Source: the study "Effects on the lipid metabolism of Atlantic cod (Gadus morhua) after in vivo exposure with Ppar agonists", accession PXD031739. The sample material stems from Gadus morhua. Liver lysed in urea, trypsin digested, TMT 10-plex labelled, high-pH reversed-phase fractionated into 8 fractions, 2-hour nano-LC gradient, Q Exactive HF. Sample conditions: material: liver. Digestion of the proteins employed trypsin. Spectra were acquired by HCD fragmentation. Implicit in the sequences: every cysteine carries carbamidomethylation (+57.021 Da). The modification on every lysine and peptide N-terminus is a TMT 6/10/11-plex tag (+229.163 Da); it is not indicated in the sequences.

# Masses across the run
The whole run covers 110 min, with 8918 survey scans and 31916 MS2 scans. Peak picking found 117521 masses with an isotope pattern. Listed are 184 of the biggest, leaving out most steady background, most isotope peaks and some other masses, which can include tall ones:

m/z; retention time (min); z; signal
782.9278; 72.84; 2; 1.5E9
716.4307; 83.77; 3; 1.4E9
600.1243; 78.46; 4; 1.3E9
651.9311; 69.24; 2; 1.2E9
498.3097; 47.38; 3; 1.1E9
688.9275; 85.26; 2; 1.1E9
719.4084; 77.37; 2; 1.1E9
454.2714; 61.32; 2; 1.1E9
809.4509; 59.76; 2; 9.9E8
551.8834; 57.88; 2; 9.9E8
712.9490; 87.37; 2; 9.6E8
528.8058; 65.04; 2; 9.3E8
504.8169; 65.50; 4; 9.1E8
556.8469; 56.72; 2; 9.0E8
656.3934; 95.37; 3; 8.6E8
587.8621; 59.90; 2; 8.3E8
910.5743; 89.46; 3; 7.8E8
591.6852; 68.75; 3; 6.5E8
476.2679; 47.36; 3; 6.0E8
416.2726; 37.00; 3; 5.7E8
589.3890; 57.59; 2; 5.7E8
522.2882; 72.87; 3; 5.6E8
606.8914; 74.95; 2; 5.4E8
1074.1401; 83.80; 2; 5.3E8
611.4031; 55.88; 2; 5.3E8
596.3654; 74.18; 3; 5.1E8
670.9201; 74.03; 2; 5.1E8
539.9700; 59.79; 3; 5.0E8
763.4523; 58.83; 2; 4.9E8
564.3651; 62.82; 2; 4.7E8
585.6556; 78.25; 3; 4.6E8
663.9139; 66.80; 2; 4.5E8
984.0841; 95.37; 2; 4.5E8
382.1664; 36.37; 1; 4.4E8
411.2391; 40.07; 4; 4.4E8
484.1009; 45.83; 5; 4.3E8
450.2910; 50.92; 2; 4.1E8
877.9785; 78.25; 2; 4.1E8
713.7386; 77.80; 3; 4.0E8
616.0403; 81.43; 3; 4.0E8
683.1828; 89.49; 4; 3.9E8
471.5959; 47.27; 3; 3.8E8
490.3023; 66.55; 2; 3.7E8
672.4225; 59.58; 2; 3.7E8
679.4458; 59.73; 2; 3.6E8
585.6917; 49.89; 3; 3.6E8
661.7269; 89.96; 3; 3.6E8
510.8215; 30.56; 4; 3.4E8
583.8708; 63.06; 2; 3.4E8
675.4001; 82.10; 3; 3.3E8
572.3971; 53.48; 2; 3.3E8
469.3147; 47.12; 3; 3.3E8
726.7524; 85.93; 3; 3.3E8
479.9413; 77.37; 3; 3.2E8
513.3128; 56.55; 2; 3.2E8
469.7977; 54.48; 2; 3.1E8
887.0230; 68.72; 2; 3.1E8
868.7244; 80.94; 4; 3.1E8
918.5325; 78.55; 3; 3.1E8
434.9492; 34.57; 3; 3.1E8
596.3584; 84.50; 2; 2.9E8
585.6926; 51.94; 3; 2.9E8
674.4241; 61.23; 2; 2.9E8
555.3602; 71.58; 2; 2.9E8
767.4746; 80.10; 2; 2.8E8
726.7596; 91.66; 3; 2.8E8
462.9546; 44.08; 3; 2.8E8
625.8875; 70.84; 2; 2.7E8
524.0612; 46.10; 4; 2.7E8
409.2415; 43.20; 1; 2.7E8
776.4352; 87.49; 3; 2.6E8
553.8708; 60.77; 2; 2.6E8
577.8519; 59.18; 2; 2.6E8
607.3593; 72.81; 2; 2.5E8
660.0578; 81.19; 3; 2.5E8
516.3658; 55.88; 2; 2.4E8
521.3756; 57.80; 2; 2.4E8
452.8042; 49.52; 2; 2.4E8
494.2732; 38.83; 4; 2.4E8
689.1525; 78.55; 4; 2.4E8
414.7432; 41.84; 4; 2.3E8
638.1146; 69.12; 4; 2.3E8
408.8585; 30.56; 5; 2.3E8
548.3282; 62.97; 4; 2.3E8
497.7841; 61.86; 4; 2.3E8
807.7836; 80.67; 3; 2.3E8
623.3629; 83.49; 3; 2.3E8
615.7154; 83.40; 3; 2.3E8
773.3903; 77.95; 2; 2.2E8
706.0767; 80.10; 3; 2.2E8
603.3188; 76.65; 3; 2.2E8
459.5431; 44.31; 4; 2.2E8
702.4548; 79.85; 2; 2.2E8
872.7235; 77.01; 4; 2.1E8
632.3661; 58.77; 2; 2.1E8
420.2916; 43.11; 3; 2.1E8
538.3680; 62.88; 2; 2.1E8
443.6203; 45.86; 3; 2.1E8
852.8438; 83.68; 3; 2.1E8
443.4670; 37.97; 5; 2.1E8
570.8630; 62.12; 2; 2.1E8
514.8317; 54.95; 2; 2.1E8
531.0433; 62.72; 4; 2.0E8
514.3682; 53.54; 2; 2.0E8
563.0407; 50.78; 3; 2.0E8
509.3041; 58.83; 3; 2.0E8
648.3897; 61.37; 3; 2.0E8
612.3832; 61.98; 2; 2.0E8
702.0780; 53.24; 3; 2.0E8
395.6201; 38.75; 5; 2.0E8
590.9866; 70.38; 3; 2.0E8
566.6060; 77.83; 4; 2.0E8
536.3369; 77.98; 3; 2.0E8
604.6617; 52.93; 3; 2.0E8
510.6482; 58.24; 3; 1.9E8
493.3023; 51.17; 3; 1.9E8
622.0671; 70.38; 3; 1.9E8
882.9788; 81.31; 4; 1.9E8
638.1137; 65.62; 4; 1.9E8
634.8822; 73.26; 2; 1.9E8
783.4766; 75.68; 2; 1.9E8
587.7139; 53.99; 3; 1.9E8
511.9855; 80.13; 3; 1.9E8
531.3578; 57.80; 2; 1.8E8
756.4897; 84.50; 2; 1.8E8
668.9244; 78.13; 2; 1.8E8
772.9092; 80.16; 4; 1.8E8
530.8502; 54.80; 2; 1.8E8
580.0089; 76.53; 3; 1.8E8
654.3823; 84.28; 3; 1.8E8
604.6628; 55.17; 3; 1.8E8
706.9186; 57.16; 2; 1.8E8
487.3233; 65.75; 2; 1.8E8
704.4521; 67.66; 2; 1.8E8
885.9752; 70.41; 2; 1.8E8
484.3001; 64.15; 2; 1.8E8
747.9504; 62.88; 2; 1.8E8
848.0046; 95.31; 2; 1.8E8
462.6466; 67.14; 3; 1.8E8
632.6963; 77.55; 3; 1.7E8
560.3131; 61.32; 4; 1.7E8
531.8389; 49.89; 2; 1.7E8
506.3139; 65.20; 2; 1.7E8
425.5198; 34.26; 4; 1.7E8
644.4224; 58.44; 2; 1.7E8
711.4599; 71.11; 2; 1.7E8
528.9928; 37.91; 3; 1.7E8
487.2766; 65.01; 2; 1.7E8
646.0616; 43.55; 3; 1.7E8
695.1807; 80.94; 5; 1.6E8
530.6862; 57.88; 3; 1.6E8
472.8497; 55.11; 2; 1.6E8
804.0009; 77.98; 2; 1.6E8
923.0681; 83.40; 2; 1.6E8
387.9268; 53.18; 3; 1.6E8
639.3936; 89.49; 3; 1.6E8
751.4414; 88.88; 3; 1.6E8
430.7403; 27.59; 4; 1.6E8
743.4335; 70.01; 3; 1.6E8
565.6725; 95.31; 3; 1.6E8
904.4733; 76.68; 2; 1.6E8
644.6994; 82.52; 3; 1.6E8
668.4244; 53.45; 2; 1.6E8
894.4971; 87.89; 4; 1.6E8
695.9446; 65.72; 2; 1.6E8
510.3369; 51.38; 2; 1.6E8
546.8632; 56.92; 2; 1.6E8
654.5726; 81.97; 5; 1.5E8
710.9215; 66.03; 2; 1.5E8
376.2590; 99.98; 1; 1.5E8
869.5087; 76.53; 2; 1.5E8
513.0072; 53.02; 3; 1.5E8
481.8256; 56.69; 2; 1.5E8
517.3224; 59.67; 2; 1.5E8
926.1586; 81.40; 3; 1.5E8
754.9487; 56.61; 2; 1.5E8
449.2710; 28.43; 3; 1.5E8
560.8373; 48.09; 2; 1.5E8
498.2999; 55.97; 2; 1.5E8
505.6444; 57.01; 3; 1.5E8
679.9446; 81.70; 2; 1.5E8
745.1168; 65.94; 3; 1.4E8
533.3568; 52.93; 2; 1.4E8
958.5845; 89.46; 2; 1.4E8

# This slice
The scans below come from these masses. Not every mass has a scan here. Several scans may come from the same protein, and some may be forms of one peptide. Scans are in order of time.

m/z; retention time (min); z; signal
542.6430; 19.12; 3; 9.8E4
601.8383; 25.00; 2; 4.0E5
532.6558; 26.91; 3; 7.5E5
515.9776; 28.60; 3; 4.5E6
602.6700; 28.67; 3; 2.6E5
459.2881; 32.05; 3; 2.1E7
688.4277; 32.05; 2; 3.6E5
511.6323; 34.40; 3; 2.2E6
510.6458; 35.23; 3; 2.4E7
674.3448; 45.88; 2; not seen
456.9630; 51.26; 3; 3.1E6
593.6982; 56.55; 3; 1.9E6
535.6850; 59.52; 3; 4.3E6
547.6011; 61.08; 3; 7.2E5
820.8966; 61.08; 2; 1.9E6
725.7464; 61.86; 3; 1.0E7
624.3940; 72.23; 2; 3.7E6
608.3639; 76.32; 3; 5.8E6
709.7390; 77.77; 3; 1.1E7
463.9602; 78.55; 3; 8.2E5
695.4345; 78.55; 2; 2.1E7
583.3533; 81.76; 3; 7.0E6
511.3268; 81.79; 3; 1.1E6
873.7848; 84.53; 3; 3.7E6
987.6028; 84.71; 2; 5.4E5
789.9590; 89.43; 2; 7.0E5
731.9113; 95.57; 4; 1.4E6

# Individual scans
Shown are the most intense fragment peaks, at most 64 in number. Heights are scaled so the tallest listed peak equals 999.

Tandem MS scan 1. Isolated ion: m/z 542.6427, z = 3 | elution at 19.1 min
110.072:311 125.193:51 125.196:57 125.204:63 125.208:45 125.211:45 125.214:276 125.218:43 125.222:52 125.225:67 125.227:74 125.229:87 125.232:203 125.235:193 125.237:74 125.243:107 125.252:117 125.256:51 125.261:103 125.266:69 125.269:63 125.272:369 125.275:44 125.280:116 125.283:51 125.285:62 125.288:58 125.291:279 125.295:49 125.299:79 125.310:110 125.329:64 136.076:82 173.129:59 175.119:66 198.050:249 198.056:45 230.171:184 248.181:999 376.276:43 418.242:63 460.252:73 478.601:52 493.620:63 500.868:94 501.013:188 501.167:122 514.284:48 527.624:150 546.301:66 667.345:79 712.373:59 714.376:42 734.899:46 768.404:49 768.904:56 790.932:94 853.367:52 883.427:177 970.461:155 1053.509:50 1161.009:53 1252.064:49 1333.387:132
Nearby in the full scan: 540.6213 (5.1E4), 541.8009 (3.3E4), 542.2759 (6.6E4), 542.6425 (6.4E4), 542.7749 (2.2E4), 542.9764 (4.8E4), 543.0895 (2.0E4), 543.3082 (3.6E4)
Proposed sequence: unidentified

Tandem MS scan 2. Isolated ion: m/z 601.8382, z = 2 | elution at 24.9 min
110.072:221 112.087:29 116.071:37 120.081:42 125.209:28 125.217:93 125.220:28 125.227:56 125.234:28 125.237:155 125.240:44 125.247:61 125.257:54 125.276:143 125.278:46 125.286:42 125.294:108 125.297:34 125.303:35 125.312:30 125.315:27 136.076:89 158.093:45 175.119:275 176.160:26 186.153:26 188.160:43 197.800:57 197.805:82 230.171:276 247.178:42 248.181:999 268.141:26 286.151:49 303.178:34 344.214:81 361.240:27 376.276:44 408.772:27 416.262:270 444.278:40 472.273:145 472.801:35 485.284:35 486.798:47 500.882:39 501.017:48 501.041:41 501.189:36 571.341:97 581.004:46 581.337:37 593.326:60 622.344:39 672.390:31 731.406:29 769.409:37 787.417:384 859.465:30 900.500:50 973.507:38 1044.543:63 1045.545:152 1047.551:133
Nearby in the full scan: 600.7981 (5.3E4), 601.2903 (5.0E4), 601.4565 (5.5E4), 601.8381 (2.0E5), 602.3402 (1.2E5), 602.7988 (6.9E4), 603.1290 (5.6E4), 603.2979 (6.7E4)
Proposed sequence: NQVTDIQR, 99%
Source protein: Fibrinogen alpha/beta/gamma chain coiled coil domain-containing protein (A0A8C4ZAZ7)
Annotated peaks: y1 at 175.12, y2 at 303.18, y3 at 416.26, y6 at 731.41, y7 at 859.47, b1 at 344.21, b2 at 472.27, b3 at 571.34, b4 at 672.39, b5 at 787.42, b6 at 900.50, y1-NH3 at 158.09, y2-NH3 at 286.15, b5-H2O at 769.41, a2 at 444.28, precursor-NH3²⁺ at 593.33, immonium R-NH3 at 112.09, intact tag at 230.17

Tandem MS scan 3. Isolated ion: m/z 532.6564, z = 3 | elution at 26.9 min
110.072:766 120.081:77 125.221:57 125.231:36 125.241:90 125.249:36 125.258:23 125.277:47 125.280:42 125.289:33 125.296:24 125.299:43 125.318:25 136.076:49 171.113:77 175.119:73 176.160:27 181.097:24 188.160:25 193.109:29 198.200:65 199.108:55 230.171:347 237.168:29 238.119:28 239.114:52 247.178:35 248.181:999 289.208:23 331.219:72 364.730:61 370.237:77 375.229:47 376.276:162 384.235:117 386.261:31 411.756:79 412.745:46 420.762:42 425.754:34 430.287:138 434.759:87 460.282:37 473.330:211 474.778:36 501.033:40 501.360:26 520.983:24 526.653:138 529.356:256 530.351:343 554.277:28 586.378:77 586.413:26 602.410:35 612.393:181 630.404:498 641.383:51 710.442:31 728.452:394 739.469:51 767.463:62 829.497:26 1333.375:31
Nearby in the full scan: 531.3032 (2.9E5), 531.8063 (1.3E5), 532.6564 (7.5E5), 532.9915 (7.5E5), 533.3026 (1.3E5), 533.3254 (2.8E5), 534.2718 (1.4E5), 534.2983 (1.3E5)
Proposed sequence: TVVTHTPTGPK, 99%
Source protein: Fibrinogen alpha/beta/gamma chain coiled coil domain-containing protein (A0A8C4ZAZ7)
Annotated peaks: y1 at 376.28, y2 at 473.33, y2²⁺ at 237.17, y3 at 530.35, y5 at 728.45, y5²⁺ at 364.73, y6 at 829.50, b1 at 331.22, b2 at 430.29, b3 at 529.36, b4 at 630.40, b5 at 767.46, b5²⁺ at 384.24, b6²⁺ at 434.76, y5-H2O at 710.44, y7-H2O²⁺ at 474.78, b4-H2O at 612.39, b5-H2O²⁺ at 375.23, b6-H2O²⁺ at 425.75, a3 at 501.36, a4 at 602.41, a5 at 739.47, precursor-H2O³⁺ at 526.65, int TP-CO at 171.11, int TP-H2O at 181.10, int TP at 199.11, int TH at 239.11, immonium H at 110.07, intact tag at 230.17

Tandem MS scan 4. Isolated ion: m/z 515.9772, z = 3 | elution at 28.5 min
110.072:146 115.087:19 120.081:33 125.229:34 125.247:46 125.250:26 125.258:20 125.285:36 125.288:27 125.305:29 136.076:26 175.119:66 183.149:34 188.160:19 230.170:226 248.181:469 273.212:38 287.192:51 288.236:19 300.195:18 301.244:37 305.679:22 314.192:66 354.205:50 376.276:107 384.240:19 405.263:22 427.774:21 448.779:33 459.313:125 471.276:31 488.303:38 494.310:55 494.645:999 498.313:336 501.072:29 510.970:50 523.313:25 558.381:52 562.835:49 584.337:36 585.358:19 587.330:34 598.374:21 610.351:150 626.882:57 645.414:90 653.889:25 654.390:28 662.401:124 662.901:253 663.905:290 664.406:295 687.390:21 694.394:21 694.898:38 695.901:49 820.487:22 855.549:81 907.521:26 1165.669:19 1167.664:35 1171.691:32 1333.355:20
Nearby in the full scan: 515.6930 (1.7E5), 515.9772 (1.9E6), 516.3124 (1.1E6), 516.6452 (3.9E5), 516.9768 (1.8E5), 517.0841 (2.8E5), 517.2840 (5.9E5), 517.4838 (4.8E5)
Proposed sequence: GPSRPLSVM(+15.99)K, 90%
Source protein: Fibrinogen alpha/beta/gamma chain coiled coil domain-containing protein (A0A8C4ZAZ7)
Annotated peaks: y1 at 376.28, y2 at 523.31, b1 at 287.19, b3 at 471.28, b4²⁺ at 314.19, y2-CH4SO at 459.31, y3-CH4SO at 558.38, y4-CH4SO at 645.41, y6-CH4SO at 855.55, b4-NH3 at 610.35, b4-NH3²⁺ at 305.68, b5-NH3²⁺ at 354.21, b6-NH3 at 820.49, b7-NH3 at 907.52, precursor-CH4SO³⁺ at 494.65, intact tag at 230.17

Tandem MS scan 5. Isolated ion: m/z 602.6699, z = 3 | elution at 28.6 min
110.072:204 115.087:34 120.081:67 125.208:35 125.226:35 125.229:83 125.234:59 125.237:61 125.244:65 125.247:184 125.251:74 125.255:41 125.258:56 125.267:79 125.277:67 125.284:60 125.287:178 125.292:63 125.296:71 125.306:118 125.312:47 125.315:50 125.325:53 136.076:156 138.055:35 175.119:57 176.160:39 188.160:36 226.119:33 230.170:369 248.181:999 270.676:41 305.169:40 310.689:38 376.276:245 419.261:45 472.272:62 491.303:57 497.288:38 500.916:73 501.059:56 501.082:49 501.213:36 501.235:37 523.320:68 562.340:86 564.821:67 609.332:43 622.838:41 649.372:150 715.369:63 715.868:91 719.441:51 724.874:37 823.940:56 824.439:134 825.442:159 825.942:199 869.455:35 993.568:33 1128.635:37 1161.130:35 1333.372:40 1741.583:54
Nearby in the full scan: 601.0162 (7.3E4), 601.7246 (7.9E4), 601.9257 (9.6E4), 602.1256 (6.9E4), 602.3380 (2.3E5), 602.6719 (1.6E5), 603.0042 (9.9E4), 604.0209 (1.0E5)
Proposed sequence: GPRPVEAGYSADK at M+1, 99%
Source protein: Fibrinogen alpha/beta/gamma chain coiled coil domain-containing protein (A0A8C4ZAZ7)
Annotated peaks: y1 at 376.28, y2 at 491.30, y3 at 562.34, y4 at 649.37, y6 at 869.46, b3²⁺ at 270.68, b8 at 993.57, b8²⁺ at 497.29, b12²⁺ at 715.37, b3-NH3 at 523.32, b4-NH3²⁺ at 310.69, b5-NH3 at 719.44, immonium Y at 136.08, intact tag at 230.17, b12²⁺ 13C at 715.87

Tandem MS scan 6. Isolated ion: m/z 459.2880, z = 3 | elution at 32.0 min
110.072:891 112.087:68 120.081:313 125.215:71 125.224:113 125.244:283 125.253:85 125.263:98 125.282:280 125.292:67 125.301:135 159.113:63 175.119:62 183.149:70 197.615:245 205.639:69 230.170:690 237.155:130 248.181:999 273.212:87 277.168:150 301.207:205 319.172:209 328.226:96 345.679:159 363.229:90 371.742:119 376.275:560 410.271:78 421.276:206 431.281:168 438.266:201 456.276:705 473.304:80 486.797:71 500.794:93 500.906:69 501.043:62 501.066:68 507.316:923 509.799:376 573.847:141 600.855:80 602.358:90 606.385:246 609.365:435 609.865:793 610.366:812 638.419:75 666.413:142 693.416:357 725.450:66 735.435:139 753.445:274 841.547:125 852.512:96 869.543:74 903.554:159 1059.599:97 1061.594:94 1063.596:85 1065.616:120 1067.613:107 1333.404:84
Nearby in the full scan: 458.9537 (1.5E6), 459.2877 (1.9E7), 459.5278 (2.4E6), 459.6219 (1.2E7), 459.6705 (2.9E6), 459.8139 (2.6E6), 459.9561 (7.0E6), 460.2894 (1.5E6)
Proposed sequence: SRPLSVMK, 99%
Source protein: Fibrinogen alpha/beta/gamma chain coiled coil domain-containing protein (A0A8C4ZAZ7)
Annotated peaks: y1 at 376.28, y2 at 507.32, y3 at 606.39, y4 at 693.42, y6 at 903.55, b2 at 473.30, b2²⁺ at 237.16, b6 at 869.54, b7²⁺ at 500.79, b2-NH3 at 456.28, b3-NH3²⁺ at 277.17, b4-NH3 at 666.41, b5-NH3 at 753.45, b6-NH3 at 852.51, a6 at 841.55, immonium R-NH3 at 112.09, intact tag at 230.17

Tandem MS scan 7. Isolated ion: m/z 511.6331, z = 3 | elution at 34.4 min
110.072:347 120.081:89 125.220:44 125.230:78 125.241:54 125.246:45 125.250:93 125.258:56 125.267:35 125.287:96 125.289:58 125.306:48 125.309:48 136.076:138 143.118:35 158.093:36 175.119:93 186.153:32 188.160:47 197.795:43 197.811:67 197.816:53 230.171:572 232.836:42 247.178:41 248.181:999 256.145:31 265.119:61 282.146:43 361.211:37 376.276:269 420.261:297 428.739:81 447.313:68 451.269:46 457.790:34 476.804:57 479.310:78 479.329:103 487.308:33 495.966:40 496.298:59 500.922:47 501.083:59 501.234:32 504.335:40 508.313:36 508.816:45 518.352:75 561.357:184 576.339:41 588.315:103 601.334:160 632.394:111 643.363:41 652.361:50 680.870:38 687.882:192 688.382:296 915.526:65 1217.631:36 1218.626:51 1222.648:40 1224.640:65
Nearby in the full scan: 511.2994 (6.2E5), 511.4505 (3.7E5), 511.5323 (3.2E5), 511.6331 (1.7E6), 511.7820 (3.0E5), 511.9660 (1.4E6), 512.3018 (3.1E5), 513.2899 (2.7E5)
Proposed sequence: MTRPWAGQK, 90%
Source protein: Galactose-1-phosphate uridylyltransferase (galt, A0A8C4Z323)
Annotated peaks: y1 at 376.28, y2 at 504.34, y3 at 561.36, y4 at 632.39, y6 at 915.53, b1 at 361.21, y2-NH3 at 487.31, b3-NH3 at 601.33, intact tag at 230.17

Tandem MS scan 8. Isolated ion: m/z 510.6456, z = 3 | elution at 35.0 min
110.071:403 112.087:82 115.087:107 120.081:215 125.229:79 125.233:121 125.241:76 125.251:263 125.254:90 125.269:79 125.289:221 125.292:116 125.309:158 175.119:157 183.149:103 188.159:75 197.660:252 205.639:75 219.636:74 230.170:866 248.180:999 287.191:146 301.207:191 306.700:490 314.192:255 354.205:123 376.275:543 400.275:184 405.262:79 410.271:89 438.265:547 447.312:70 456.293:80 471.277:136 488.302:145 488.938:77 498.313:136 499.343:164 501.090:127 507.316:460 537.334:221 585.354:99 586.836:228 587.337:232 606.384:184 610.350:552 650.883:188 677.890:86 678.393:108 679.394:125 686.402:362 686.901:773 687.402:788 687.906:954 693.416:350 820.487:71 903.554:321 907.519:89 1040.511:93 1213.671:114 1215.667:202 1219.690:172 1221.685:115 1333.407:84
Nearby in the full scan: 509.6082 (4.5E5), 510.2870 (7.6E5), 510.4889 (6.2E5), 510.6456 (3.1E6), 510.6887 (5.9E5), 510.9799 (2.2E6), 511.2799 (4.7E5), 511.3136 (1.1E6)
Against scan 4, this peptide measures about 15.99 Da lighter. Shared peaks include scan 4's b1, b3, b4²⁺ and y1. Shifted by that mass: scan 4's y2 to 507.32.
Proposed sequence: GPSRPLSVMK, 99%
Source protein: Fibrinogen alpha/beta/gamma chain coiled coil domain-containing protein (A0A8C4ZAZ7)
Annotated peaks: y1 at 376.28, y2 at 507.32, y3 at 606.38, y4 at 693.42, y6 at 903.55, b1 at 287.19, b3 at 471.28, b4²⁺ at 314.19, b4-NH3 at 610.35, b5-NH3²⁺ at 354.21, b6-NH3 at 820.49, b7-NH3 at 907.52, immonium R-NH3 at 112.09, intact tag at 230.17

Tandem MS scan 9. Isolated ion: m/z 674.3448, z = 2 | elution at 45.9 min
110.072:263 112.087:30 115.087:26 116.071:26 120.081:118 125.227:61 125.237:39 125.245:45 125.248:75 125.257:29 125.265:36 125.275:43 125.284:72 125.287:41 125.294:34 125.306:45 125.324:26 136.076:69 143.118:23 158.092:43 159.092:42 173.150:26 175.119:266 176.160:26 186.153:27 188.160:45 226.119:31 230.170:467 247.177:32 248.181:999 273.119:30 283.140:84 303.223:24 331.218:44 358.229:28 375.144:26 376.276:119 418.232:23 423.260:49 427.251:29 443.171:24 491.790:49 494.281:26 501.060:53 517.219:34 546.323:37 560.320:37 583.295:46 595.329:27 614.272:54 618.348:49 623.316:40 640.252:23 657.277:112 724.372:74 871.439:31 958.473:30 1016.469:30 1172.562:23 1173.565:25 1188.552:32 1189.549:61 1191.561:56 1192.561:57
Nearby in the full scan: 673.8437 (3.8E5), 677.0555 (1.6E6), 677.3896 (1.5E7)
Proposed sequence: TYTEFSVDR at M+1, 99%
Source protein: Fibrinogen alpha/beta/gamma chain coiled coil domain-containing protein (A0A8C4ZAZ7)
Annotated peaks: y1 at 175.12, y5 at 623.32, y8 at 1016.47, b1 at 331.22, b2 at 494.28, b3 at 595.33, b4 at 724.37, b5 at 871.44, b6 at 958.47, b8 at 1172.56, y1-NH3 at 158.09, y2-NH3 at 273.12, a1 at 303.22, immonium R-NH3 at 112.09, immonium F at 120.08, immonium Y at 136.08, intact tag at 230.17, b8 13C at 1173.57

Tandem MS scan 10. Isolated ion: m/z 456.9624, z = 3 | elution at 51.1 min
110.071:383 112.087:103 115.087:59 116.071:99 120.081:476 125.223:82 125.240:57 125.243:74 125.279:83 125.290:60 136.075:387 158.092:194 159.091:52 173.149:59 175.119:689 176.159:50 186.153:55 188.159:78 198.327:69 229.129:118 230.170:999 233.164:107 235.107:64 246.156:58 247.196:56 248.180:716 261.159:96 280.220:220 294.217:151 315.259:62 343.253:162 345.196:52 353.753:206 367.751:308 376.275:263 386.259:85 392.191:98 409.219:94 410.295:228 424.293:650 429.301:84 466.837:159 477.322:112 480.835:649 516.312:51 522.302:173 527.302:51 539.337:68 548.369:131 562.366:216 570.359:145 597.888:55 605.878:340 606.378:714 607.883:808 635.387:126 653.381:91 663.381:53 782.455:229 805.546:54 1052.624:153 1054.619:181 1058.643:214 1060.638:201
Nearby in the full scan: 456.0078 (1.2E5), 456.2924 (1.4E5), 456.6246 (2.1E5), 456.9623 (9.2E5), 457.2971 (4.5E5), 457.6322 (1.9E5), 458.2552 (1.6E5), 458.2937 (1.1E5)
Proposed sequence: KFLLYAR, 99%
Source protein: Low density lipoprotein receptor-related protein 1Ab (LOC115543056, A0A8C5FGW0)
Annotated peaks: y1 at 175.12, y2 at 246.16, y3 at 409.22, y4 at 522.30, y5 at 635.39, y6 at 782.46, b1²⁺ at 294.22, b2²⁺ at 367.75, b3²⁺ at 424.29, b4²⁺ at 480.84, b5²⁺ at 562.37, b6²⁺ at 597.89, y1-NH3 at 158.09, y2-NH3 at 229.13, y3-NH3 at 392.19, immonium R-NH3 at 112.09, immonium F at 120.08, immonium Y at 136.08, intact tag at 230.17

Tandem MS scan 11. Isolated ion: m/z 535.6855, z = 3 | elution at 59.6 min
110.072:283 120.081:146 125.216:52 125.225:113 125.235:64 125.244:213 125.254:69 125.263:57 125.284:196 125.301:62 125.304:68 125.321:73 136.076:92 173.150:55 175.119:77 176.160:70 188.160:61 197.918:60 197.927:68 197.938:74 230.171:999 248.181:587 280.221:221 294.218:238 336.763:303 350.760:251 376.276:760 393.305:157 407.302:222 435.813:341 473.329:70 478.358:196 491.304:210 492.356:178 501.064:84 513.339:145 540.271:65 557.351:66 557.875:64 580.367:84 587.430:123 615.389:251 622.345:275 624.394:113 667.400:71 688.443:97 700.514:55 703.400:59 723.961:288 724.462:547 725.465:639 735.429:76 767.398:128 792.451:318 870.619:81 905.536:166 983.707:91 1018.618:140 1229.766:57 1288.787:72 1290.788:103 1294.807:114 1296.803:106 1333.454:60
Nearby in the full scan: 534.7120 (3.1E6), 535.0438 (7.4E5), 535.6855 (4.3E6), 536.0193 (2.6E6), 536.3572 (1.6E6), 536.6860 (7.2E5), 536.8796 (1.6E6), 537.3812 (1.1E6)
Proposed sequence: KILGLMDK, 99%
Source protein: Fibrinogen alpha/beta/gamma chain coiled coil domain-containing protein (A0A8C4ZAZ7)
Annotated peaks: y1 at 376.28, y2 at 491.30, y3 at 622.35, y4 at 735.43, y5 at 792.45, y6 at 905.54, y7 at 1018.62, b1 at 587.43, b1²⁺ at 294.22, b2 at 700.51, b2²⁺ at 350.76, b3²⁺ at 407.30, b4 at 870.62, b4²⁺ at 435.81, b5 at 983.71, b5²⁺ at 492.36, b6²⁺ at 557.88, b7 at 1229.77, b7²⁺ at 615.39, intact tag at 230.17

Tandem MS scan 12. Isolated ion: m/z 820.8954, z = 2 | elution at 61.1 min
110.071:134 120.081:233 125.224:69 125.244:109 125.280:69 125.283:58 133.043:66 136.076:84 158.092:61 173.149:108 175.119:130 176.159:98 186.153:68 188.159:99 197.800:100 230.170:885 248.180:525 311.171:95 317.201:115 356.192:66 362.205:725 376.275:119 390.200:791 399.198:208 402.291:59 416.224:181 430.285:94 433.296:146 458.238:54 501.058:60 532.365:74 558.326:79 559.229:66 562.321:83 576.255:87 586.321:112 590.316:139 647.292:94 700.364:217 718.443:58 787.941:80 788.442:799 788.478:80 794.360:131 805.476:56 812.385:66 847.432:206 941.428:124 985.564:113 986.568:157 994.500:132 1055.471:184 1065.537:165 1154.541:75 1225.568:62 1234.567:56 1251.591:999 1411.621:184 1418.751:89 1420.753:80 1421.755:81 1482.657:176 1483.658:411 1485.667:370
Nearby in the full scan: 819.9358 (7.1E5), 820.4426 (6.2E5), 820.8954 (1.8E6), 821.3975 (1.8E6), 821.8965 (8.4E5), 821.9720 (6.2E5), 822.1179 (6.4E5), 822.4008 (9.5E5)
Proposed sequence: CPVNFFACPSGR, 99%
Source protein: Low density lipoprotein receptor-related protein 1Ab (LOC115543056, A0A8C5FGW0)
Annotated peaks: y1 at 175.12, y4 at 416.22, y5 at 576.26, y6 at 647.29, y7 at 794.36, y8 at 941.43, y9 at 1055.47, y10 at 1154.54, y11 at 1251.59, b1 at 390.20, b3 at 586.32, b4 at 700.36, b5 at 847.43, b6 at 994.50, b7 at 1065.54, b8 at 1225.57, y1-NH3 at 158.09, y4-NH3 at 399.20, y5-NH3 at 559.23, y11-NH3 at 1234.57, a1 at 362.21, a3 at 558.33, precursor-NH3²⁺ at 812.39, int PVN at 311.17, int PVNF at 458.24, immonium F at 120.08, immonium C(cam) at 133.04, intact tag at 230.17

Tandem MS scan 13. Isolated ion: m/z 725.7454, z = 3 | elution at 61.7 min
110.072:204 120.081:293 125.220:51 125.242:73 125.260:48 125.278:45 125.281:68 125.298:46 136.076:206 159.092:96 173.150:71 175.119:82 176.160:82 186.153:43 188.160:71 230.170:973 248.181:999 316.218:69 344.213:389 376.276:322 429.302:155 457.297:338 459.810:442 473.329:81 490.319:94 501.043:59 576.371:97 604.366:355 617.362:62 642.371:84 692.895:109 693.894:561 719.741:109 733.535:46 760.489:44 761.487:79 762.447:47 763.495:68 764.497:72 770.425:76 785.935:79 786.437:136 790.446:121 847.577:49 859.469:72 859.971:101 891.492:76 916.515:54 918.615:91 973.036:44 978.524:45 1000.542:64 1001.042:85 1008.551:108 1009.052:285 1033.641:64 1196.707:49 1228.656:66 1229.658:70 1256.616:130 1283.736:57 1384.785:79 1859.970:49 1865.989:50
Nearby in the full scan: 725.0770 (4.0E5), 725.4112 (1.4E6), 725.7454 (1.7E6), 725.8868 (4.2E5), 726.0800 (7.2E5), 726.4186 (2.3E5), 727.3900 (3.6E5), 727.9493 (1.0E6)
Proposed sequence: NLFWTSYDANKK at M+1, 99%
Source protein: Low density lipoprotein receptor-related protein 1Ab (LOC115543056, A0A8C5FGW0)
Annotated peaks: y1 at 376.28, y2 at 733.54, y3 at 847.58, y4 at 918.62, y4²⁺ at 459.81, y5 at 1033.64, y6 at 1196.71, y7 at 1283.74, y7²⁺ at 642.37, y8 at 1384.79, y8²⁺ at 692.90, y9²⁺ at 785.94, y10²⁺ at 859.47, b1 at 344.21, b2 at 457.30, b3 at 604.37, b4 at 790.45, b5 at 891.49, b6 at 978.52, b8 at 1256.62, a1 at 316.22, a2 at 429.30, a3 at 576.37, a4 at 762.45, precursor-NH3³⁺ at 719.74, immonium F at 120.08, immonium Y at 136.08, immonium W at 159.09, intact tag at 230.17, y9²⁺ 13C at 786.44, y10²⁺ 13C at 859.97

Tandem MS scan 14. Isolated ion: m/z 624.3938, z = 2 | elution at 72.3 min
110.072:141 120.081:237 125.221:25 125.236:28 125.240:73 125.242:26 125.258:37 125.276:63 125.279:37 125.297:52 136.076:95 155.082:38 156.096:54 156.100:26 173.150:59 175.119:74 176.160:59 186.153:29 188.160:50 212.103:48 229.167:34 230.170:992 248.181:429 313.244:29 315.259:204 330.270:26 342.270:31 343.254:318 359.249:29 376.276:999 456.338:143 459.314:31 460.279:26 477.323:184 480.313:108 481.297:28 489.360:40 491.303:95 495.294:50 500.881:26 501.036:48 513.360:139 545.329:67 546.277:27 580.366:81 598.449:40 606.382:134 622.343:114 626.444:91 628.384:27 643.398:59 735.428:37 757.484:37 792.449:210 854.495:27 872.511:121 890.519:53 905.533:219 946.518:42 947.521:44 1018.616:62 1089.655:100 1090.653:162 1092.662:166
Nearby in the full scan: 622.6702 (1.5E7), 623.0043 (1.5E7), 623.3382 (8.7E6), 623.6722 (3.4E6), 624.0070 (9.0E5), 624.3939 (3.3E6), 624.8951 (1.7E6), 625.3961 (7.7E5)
Compared with scan 11, this peptide measures about 357.26 Da lighter. Shared peaks include that scan's y1, y2, y3, y4, y5 and y6. Moved by the same mass: that scan's b2 to 343.25 (b1 here), b4 to 513.36 (b3 here), b5 to 626.44 (b4 here), b7 to 872.51 (b6 here).
Proposed sequence: ILGLMDK, 99%
Source protein: Fibrinogen alpha/beta/gamma chain coiled coil domain-containing protein (A0A8C4ZAZ7)
Annotated peaks: y1 at 376.28, y2 at 491.30, y3 at 622.34, y4 at 735.43, y5 at 792.45, y6 at 905.53, b1 at 343.25, b2 at 456.34, b3 at 513.36, b4 at 626.44, b5 at 757.48, b6 at 872.51, y1-NH3 at 359.25, b6-H2O at 854.50, a1 at 315.26, a4 at 598.45, intact tag at 230.17

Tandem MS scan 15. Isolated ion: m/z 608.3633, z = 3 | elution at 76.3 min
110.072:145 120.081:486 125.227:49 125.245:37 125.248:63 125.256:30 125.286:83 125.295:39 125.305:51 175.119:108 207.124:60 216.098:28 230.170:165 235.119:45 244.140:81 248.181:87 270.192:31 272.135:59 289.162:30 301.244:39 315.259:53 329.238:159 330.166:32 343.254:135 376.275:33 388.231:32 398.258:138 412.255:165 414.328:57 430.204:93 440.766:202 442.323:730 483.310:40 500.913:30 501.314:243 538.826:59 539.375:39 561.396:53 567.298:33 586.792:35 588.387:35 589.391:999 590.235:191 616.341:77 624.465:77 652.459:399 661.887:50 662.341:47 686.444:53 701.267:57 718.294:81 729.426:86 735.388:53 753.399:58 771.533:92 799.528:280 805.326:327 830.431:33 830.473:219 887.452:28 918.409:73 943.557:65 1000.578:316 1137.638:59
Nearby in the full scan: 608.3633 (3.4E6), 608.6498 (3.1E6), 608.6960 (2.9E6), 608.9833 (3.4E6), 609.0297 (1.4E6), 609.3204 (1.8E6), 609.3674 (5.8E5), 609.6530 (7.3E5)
Proposed sequence: IVFPHGITLDLVNR, 99%
Source protein: Low density lipoprotein receptor-related protein 1Ab (LOC115543056, A0A8C5FGW0)
Annotated peaks: y1 at 175.12, y2 at 289.16, y3 at 388.23, y4 at 501.31, y5 at 616.34, y6 at 729.43, y7 at 830.47, y8 at 943.56, y9 at 1000.58, y10 at 1137.64, b1 at 343.25, b2 at 442.32, b3 at 589.39, b4 at 686.44, b5²⁺ at 412.26, b6²⁺ at 440.77, b10²⁺ at 661.89, y2-NH3 at 272.14, b8-H2O²⁺ at 538.83, a1 at 315.26, a2 at 414.33, a3 at 561.40, int PH-CO at 207.12, int PH at 235.12, int TLD at 330.17, immonium H at 110.07, immonium F at 120.08, intact tag at 230.17
Likely co-fragmented peptide: SYSVSLAGPAPWGFR (3+, m/z 608.66): b3 at 567.30, y5 at 662.34, b5 at 753.40, y7 at 830.43, y8 at 887.45

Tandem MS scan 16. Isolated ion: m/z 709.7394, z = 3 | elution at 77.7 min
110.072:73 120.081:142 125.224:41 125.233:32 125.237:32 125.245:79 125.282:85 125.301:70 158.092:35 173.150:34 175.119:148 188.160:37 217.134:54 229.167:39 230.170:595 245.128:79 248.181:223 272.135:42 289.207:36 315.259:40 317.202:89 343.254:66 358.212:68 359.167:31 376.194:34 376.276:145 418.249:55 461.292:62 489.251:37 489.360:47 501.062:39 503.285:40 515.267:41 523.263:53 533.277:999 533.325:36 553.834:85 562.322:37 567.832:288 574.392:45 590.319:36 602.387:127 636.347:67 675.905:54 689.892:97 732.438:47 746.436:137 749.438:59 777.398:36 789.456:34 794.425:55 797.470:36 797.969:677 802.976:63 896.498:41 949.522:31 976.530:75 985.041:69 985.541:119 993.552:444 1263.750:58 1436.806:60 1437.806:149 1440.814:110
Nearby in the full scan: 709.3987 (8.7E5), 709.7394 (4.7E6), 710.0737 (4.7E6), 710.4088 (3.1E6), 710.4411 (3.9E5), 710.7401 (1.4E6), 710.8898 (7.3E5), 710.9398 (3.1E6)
Proposed sequence: STDPFKPFIIFSNR, 99%
Source protein: Low density lipoprotein receptor-related protein 1Ab (LOC115543056, A0A8C5FGW0)
Annotated peaks: y1 at 175.12, y3 at 376.19, y4 at 523.26, y5 at 636.35, y6 at 749.44, y7 at 896.50, y8 at 993.55, y9²⁺ at 675.91, y11²⁺ at 797.97, b1 at 317.20, b2 at 418.25, b3 at 533.28, b5 at 777.40, b6²⁺ at 567.83, b8²⁺ at 689.89, b9²⁺ at 746.44, b10²⁺ at 802.98, y1-NH3 at 158.09, y2-NH3 at 272.14, y3-NH3 at 359.17, y8-NH3 at 976.53, y11-NH3²⁺ at 789.46, b3-H2O at 515.27, a1 at 289.21, int PF-CO at 217.13, int PF at 245.13, int PFI at 358.21, int PFK at 602.39, immonium F at 120.08, intact tag at 230.17

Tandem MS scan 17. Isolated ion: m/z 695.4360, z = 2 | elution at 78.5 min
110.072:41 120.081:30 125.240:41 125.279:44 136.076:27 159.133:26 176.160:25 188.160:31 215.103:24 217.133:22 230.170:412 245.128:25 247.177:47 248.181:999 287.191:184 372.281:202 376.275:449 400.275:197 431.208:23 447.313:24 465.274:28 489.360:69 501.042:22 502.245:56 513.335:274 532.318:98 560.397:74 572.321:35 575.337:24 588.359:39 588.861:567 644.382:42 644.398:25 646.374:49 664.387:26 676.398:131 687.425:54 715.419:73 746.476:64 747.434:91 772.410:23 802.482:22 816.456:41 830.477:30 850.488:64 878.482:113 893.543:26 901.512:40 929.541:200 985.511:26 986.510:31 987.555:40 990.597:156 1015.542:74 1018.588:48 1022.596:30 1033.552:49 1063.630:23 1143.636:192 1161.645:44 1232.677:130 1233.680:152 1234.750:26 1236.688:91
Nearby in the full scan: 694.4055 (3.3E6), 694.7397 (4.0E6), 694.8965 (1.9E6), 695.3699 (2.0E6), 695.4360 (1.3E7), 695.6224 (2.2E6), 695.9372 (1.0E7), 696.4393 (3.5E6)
Proposed sequence: GIPFWAIK, 99%
Source protein: Cathepsin F (ctsf, A0A8C4ZZ23)
Annotated peaks: y1 at 376.28, y2 at 489.36, y3 at 560.40, y4 at 746.48, y5 at 893.54, y6 at 990.60, b1 at 287.19, b2 at 400.28, b4 at 644.40, b5 at 830.48, b6 at 901.51, a2 at 372.28, a5 at 802.48, int PFW at 431.21, int PFWA at 502.25, immonium F at 120.08, intact tag at 230.17

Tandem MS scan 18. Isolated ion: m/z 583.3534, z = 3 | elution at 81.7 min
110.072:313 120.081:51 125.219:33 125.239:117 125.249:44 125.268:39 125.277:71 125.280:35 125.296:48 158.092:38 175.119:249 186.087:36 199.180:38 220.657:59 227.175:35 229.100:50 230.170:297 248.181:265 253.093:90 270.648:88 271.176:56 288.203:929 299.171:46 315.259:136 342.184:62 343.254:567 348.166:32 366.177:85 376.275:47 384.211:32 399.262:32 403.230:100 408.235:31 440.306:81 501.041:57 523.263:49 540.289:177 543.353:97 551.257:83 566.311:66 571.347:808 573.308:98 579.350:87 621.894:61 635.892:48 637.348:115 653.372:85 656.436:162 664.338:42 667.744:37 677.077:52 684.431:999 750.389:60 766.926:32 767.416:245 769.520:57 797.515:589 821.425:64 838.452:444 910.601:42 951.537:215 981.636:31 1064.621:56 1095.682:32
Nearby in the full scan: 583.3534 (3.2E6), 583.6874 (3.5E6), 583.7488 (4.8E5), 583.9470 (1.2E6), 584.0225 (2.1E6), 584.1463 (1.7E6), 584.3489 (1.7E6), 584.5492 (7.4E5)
Proposed sequence: LPMLLIANLHDIR, 99%
Source protein: Low density lipoprotein receptor-related protein 1Ab (LOC115543056, A0A8C5FGW0)
Annotated peaks: y1 at 175.12, y2 at 288.20, y3 at 403.23, y4 at 540.29, y4²⁺ at 270.65, y5 at 653.37, y6 at 767.42, y6²⁺ at 384.21, y7 at 838.45, y8 at 951.54, y9 at 1064.62, b1 at 343.25, b2 at 440.31, b3 at 571.35, b4 at 684.43, b5 at 797.52, b6 at 910.60, b7 at 981.64, b8 at 1095.68, y1-NH3 at 158.09, y2-NH3 at 271.18, y4-NH3 at 523.26, y6-NH3 at 750.39, y7-NH3 at 821.43, a1 at 315.26, a3 at 543.35, a4 at 656.44, a5 at 769.52, int AN at 186.09, int LL-CO at 199.18, int LL at 227.18, int PM at 229.10, int HD at 253.09, int IAN at 299.17, int PML at 342.18, int LHD at 366.18, immonium H at 110.07, intact tag at 230.17

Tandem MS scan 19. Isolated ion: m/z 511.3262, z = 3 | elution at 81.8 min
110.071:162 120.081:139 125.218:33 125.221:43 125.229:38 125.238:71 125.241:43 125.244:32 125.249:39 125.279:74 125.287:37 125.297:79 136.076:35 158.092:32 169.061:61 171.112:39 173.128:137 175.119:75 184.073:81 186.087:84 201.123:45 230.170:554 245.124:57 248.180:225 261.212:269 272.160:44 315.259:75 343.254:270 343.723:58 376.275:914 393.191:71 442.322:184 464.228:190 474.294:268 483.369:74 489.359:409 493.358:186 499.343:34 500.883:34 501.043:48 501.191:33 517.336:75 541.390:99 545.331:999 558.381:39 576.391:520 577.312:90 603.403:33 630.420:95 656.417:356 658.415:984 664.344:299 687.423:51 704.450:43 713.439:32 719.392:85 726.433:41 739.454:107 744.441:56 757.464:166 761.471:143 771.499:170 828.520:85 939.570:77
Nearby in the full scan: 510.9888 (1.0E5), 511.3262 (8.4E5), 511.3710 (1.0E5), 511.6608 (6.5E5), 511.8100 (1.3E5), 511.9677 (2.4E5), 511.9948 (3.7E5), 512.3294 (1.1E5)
Proposed sequence: LMALLGQSLK, 99%
Source protein: WD40 repeat-containing protein SMU1 (smu1a, A0A8C4ZGE9)
Annotated peaks: y1 at 376.28, y2 at 489.36, y3 at 576.39, y4 at 704.45, y5 at 761.47, b1 at 343.25, b2 at 474.29, b3 at 545.33, b4 at 658.42, b5 at 771.50, b6 at 828.52, y3-H2O at 558.38, y4-NH3 at 687.42, y4-H2O²⁺ at 343.72, y5-NH3 at 744.44, a1 at 315.26, a3 at 517.34, a4 at 630.42, int GQ-CO at 158.09, int LG at 171.11, int SL-CO at 173.13, int GQ at 186.09, int SL at 201.12, intact tag at 230.17

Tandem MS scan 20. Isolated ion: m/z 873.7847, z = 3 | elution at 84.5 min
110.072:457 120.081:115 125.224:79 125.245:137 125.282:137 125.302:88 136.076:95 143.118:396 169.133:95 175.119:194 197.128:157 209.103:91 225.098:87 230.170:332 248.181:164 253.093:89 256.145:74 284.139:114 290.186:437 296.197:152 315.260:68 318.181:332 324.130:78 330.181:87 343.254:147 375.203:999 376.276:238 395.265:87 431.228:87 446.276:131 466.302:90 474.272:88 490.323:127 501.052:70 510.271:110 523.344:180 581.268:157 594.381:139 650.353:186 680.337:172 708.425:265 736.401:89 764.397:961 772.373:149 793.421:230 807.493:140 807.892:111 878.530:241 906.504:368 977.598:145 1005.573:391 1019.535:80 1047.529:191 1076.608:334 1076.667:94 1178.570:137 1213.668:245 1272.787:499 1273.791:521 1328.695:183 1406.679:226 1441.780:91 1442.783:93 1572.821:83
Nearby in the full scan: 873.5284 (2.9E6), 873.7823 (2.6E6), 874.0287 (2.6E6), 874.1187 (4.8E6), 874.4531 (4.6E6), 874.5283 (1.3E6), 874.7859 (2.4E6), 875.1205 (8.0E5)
Proposed sequence: IFCNPWMIDHAVLLVGYGER, 99%
Source protein: Cathepsin F (ctsf, A0A8C4ZZ23)
Annotated peaks: y1 at 175.12, y5 at 581.27, y6 at 680.34, y7 at 793.42, y8 at 906.50, y9 at 1005.57, y10 at 1076.61, y11 at 1213.67, y12 at 1328.70, y13 at 1441.78, y14 at 1572.82, b1 at 343.25, b2 at 490.32, b3 at 650.35, b4 at 764.40, b6 at 1047.53, b7 at 1178.57, b9 at 1406.68, b10²⁺ at 772.37, b11²⁺ at 807.89, a1 at 315.26, a4 at 736.40, a6 at 1019.54, int HA at 209.10, int DH-CO at 225.10, int DH at 253.09, int PW-CO at 256.15, int PW at 284.14, int DHA at 324.13, immonium H at 110.07, immonium F at 120.08, immonium Y at 136.08, intact tag at 230.17, y13 13C at 1442.78

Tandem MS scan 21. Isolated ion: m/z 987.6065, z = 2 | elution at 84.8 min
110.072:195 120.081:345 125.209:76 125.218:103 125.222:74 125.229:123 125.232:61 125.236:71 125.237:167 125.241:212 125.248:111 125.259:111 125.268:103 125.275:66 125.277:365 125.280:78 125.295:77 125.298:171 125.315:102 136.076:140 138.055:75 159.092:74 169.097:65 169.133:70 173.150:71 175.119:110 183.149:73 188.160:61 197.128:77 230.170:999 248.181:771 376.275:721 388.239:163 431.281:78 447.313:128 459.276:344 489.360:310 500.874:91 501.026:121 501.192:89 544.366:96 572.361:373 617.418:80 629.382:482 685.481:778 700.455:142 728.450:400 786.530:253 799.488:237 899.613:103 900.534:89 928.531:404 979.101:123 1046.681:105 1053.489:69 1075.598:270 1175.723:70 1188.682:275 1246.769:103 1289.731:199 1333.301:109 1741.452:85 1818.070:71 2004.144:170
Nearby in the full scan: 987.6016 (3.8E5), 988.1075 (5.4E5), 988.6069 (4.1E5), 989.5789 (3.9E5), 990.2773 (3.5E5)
Proposed sequence: GTALGVAEFLTPVLK, 99%
Source protein: Ubiquitin-like-conjugating enzyme ATG3 (A0A8C5CYF9)
Annotated peaks: y1 at 376.28, y2 at 489.36, y4 at 685.48, y5 at 786.53, y6 at 899.61, y7 at 1046.68, y8 at 1175.72, y9 at 1246.77, b2 at 388.24, b3 at 459.28, b4 at 572.36, b5 at 629.38, b6 at 728.45, b7 at 799.49, b8 at 928.53, b9 at 1075.60, b10 at 1188.68, b11 at 1289.73, a3 at 431.28, a4 at 544.37, a6 at 700.46, a8 at 900.53, precursor-NH3²⁺ at 979.10, int PV-CO at 169.13, int PV at 197.13, immonium F at 120.08, intact tag at 230.17

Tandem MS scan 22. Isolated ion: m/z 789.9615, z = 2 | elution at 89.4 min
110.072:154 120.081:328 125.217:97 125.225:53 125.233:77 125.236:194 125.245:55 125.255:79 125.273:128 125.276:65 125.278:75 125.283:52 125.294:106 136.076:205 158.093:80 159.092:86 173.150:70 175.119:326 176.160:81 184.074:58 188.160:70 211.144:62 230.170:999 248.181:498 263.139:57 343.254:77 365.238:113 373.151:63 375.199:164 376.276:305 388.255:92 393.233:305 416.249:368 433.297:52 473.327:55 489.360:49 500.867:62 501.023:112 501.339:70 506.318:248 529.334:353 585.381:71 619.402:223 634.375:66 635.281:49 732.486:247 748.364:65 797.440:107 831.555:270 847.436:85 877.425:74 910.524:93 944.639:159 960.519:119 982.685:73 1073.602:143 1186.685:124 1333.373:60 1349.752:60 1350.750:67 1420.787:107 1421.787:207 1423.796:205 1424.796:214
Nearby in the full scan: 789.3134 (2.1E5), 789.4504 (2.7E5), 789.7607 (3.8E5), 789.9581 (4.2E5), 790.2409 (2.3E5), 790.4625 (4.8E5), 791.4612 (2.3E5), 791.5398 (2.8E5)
Proposed sequence: YLLLVLMEAER, 99%
Source protein: Signal recognition particle subunit SRP68 (SRP68, A0A8C5CH10)
Annotated peaks: y1 at 175.12, y3 at 375.20, y5 at 635.28, y6 at 748.36, y7 at 847.44, y8 at 960.52, y9 at 1073.60, y10 at 1186.69, b1 at 393.23, b2 at 506.32, b3 at 619.40, b4 at 732.49, b5 at 831.56, b6 at 944.64, y1-NH3 at 158.09, a1 at 365.24, immonium Y at 136.08, intact tag at 230.17

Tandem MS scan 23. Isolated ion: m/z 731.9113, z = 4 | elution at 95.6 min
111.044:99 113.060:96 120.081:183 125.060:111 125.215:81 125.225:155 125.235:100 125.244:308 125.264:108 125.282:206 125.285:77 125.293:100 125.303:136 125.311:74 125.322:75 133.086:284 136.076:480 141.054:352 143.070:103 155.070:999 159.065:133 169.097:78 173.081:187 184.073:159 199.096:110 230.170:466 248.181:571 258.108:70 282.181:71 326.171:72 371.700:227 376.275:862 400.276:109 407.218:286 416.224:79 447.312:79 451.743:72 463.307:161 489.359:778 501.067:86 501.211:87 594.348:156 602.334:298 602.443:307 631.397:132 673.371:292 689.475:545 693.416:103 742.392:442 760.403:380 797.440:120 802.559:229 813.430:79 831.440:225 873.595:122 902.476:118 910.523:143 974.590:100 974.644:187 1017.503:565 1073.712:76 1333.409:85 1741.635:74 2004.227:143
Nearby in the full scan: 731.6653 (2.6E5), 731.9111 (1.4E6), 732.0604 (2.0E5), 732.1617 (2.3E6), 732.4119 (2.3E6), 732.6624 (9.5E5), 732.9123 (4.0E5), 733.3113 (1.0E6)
Proposed sequence: AVSDASAADYGSAIETLVTAISLIK, 99%
Source protein: Cleavage and polyadenylation specificity factor subunit 6 (A0A8C4ZFL1)
Annotated peaks: y1 at 376.28, y2 at 489.36, y3 at 602.44, y4 at 689.48, y5 at 802.56, y6 at 873.60, y7 at 974.64, y8 at 1073.71, b2 at 400.28, b4 at 602.33, b5 at 673.37, b6 at 760.40, b7 at 831.44, b8 at 902.48, b9 at 1017.50, b6-H2O at 742.39, b7-H2O at 813.43, int AAD at 258.11, immonium Y at 136.08, intact tag at 230.17

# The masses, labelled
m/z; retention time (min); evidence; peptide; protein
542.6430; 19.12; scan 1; unknown; -
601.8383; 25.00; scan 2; NQVTDIQR; Fibrinogen alpha/beta/gamma chain coiled coil domain-containing protein (A0A8C4ZAZ7)
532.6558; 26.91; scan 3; TVVTHTPTGPK; Fibrinogen alpha/beta/gamma chain coiled coil domain-containing protein (A0A8C4ZAZ7)
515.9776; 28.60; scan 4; GPSRPLSVM(+15.99)K; Fibrinogen alpha/beta/gamma chain coiled coil domain-containing protein (A0A8C4ZAZ7)
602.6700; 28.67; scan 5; GPRPVEAGYSADK at M+1; Fibrinogen alpha/beta/gamma chain coiled coil domain-containing protein (A0A8C4ZAZ7)
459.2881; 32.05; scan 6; SRPLSVMK; Fibrinogen alpha/beta/gamma chain coiled coil domain-containing protein (A0A8C4ZAZ7)
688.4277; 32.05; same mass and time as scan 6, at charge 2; SRPLSVMK; Fibrinogen alpha/beta/gamma chain coiled coil domain-containing protein (A0A8C4ZAZ7)
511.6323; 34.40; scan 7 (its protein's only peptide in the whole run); MTRPWAGQK; galt (rests on one peptide)
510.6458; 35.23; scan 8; GPSRPLSVMK; Fibrinogen alpha/beta/gamma chain coiled coil domain-containing protein (A0A8C4ZAZ7)
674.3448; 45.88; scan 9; TYTEFSVDR at M+1; Fibrinogen alpha/beta/gamma chain coiled coil domain-containing protein (A0A8C4ZAZ7)
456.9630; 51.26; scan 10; KFLLYAR; Low density lipoprotein receptor-related protein 1Ab (A0A8C5FGW0)
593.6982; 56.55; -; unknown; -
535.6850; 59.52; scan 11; KILGLMDK; Fibrinogen alpha/beta/gamma chain coiled coil domain-containing protein (A0A8C4ZAZ7)
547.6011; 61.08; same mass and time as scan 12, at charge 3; CPVNFFACPSGR; Low density lipoprotein receptor-related protein 1Ab (A0A8C5FGW0)
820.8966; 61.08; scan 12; CPVNFFACPSGR; Low density lipoprotein receptor-related protein 1Ab (A0A8C5FGW0)
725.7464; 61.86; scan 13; NLFWTSYDANKK at M+1; Low density lipoprotein receptor-related protein 1Ab (A0A8C5FGW0)
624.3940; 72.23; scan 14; ILGLMDK; Fibrinogen alpha/beta/gamma chain coiled coil domain-containing protein (A0A8C4ZAZ7)
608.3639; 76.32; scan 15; IVFPHGITLDLVNR; Low density lipoprotein receptor-related protein 1Ab (A0A8C5FGW0)
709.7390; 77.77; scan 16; STDPFKPFIIFSNR; Low density lipoprotein receptor-related protein 1Ab (A0A8C5FGW0)
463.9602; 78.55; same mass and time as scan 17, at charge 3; GIPFWAIK; ctsf
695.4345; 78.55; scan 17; GIPFWAIK; ctsf
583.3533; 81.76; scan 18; LPMLLIANLHDIR; Low density lipoprotein receptor-related protein 1Ab (A0A8C5FGW0)
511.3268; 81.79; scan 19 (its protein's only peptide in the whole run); LMALLGQSLK; smu1a (rests on one peptide)
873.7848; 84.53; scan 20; IFCNPWMIDHAVLLVGYGER; ctsf
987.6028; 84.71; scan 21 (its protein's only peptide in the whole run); GTALGVAEFLTPVLK; Ubiquitin-like-conjugating enzyme ATG3 (A0A8C5CYF9) (rests on one peptide)
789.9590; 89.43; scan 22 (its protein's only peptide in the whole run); YLLLVLMEAER; SRP68 (rests on one peptide)
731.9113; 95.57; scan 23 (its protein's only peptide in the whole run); AVSDASAADYGSAIETLVTAISLIK; Cleavage and polyadenylation specificity factor subunit 6 (A0A8C4ZFL1) (rests on one peptide)

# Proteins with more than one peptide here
- Scans 2, 3, 4, 5, 6, 8, 9, 11 and 14: 8 peptides of Fibrinogen alpha/beta/gamma chain coiled coil domain-containing protein (A0A8C4ZAZ7). These scans cover residues 25-37, 61-68, 153-160, 178-186, 208-217 and 330-340 of its 467 residues.
- Scans 10, 12, 13, 15, 16 and 18: 6 peptides of Low density lipoprotein receptor-related protein 1Ab (LOC115543056, A0A8C5FGW0). These scans cover residues 200-212, 367-380, 1257-1270, 1577-1583, 1665-1676 and 2687-2698 of its 4560 residues.
- Scans 17 and 20: 2 peptides of Cathepsin F (ctsf, A0A8C4ZZ23). These scans cover residues 414-433 and 435-442 of its 476 residues.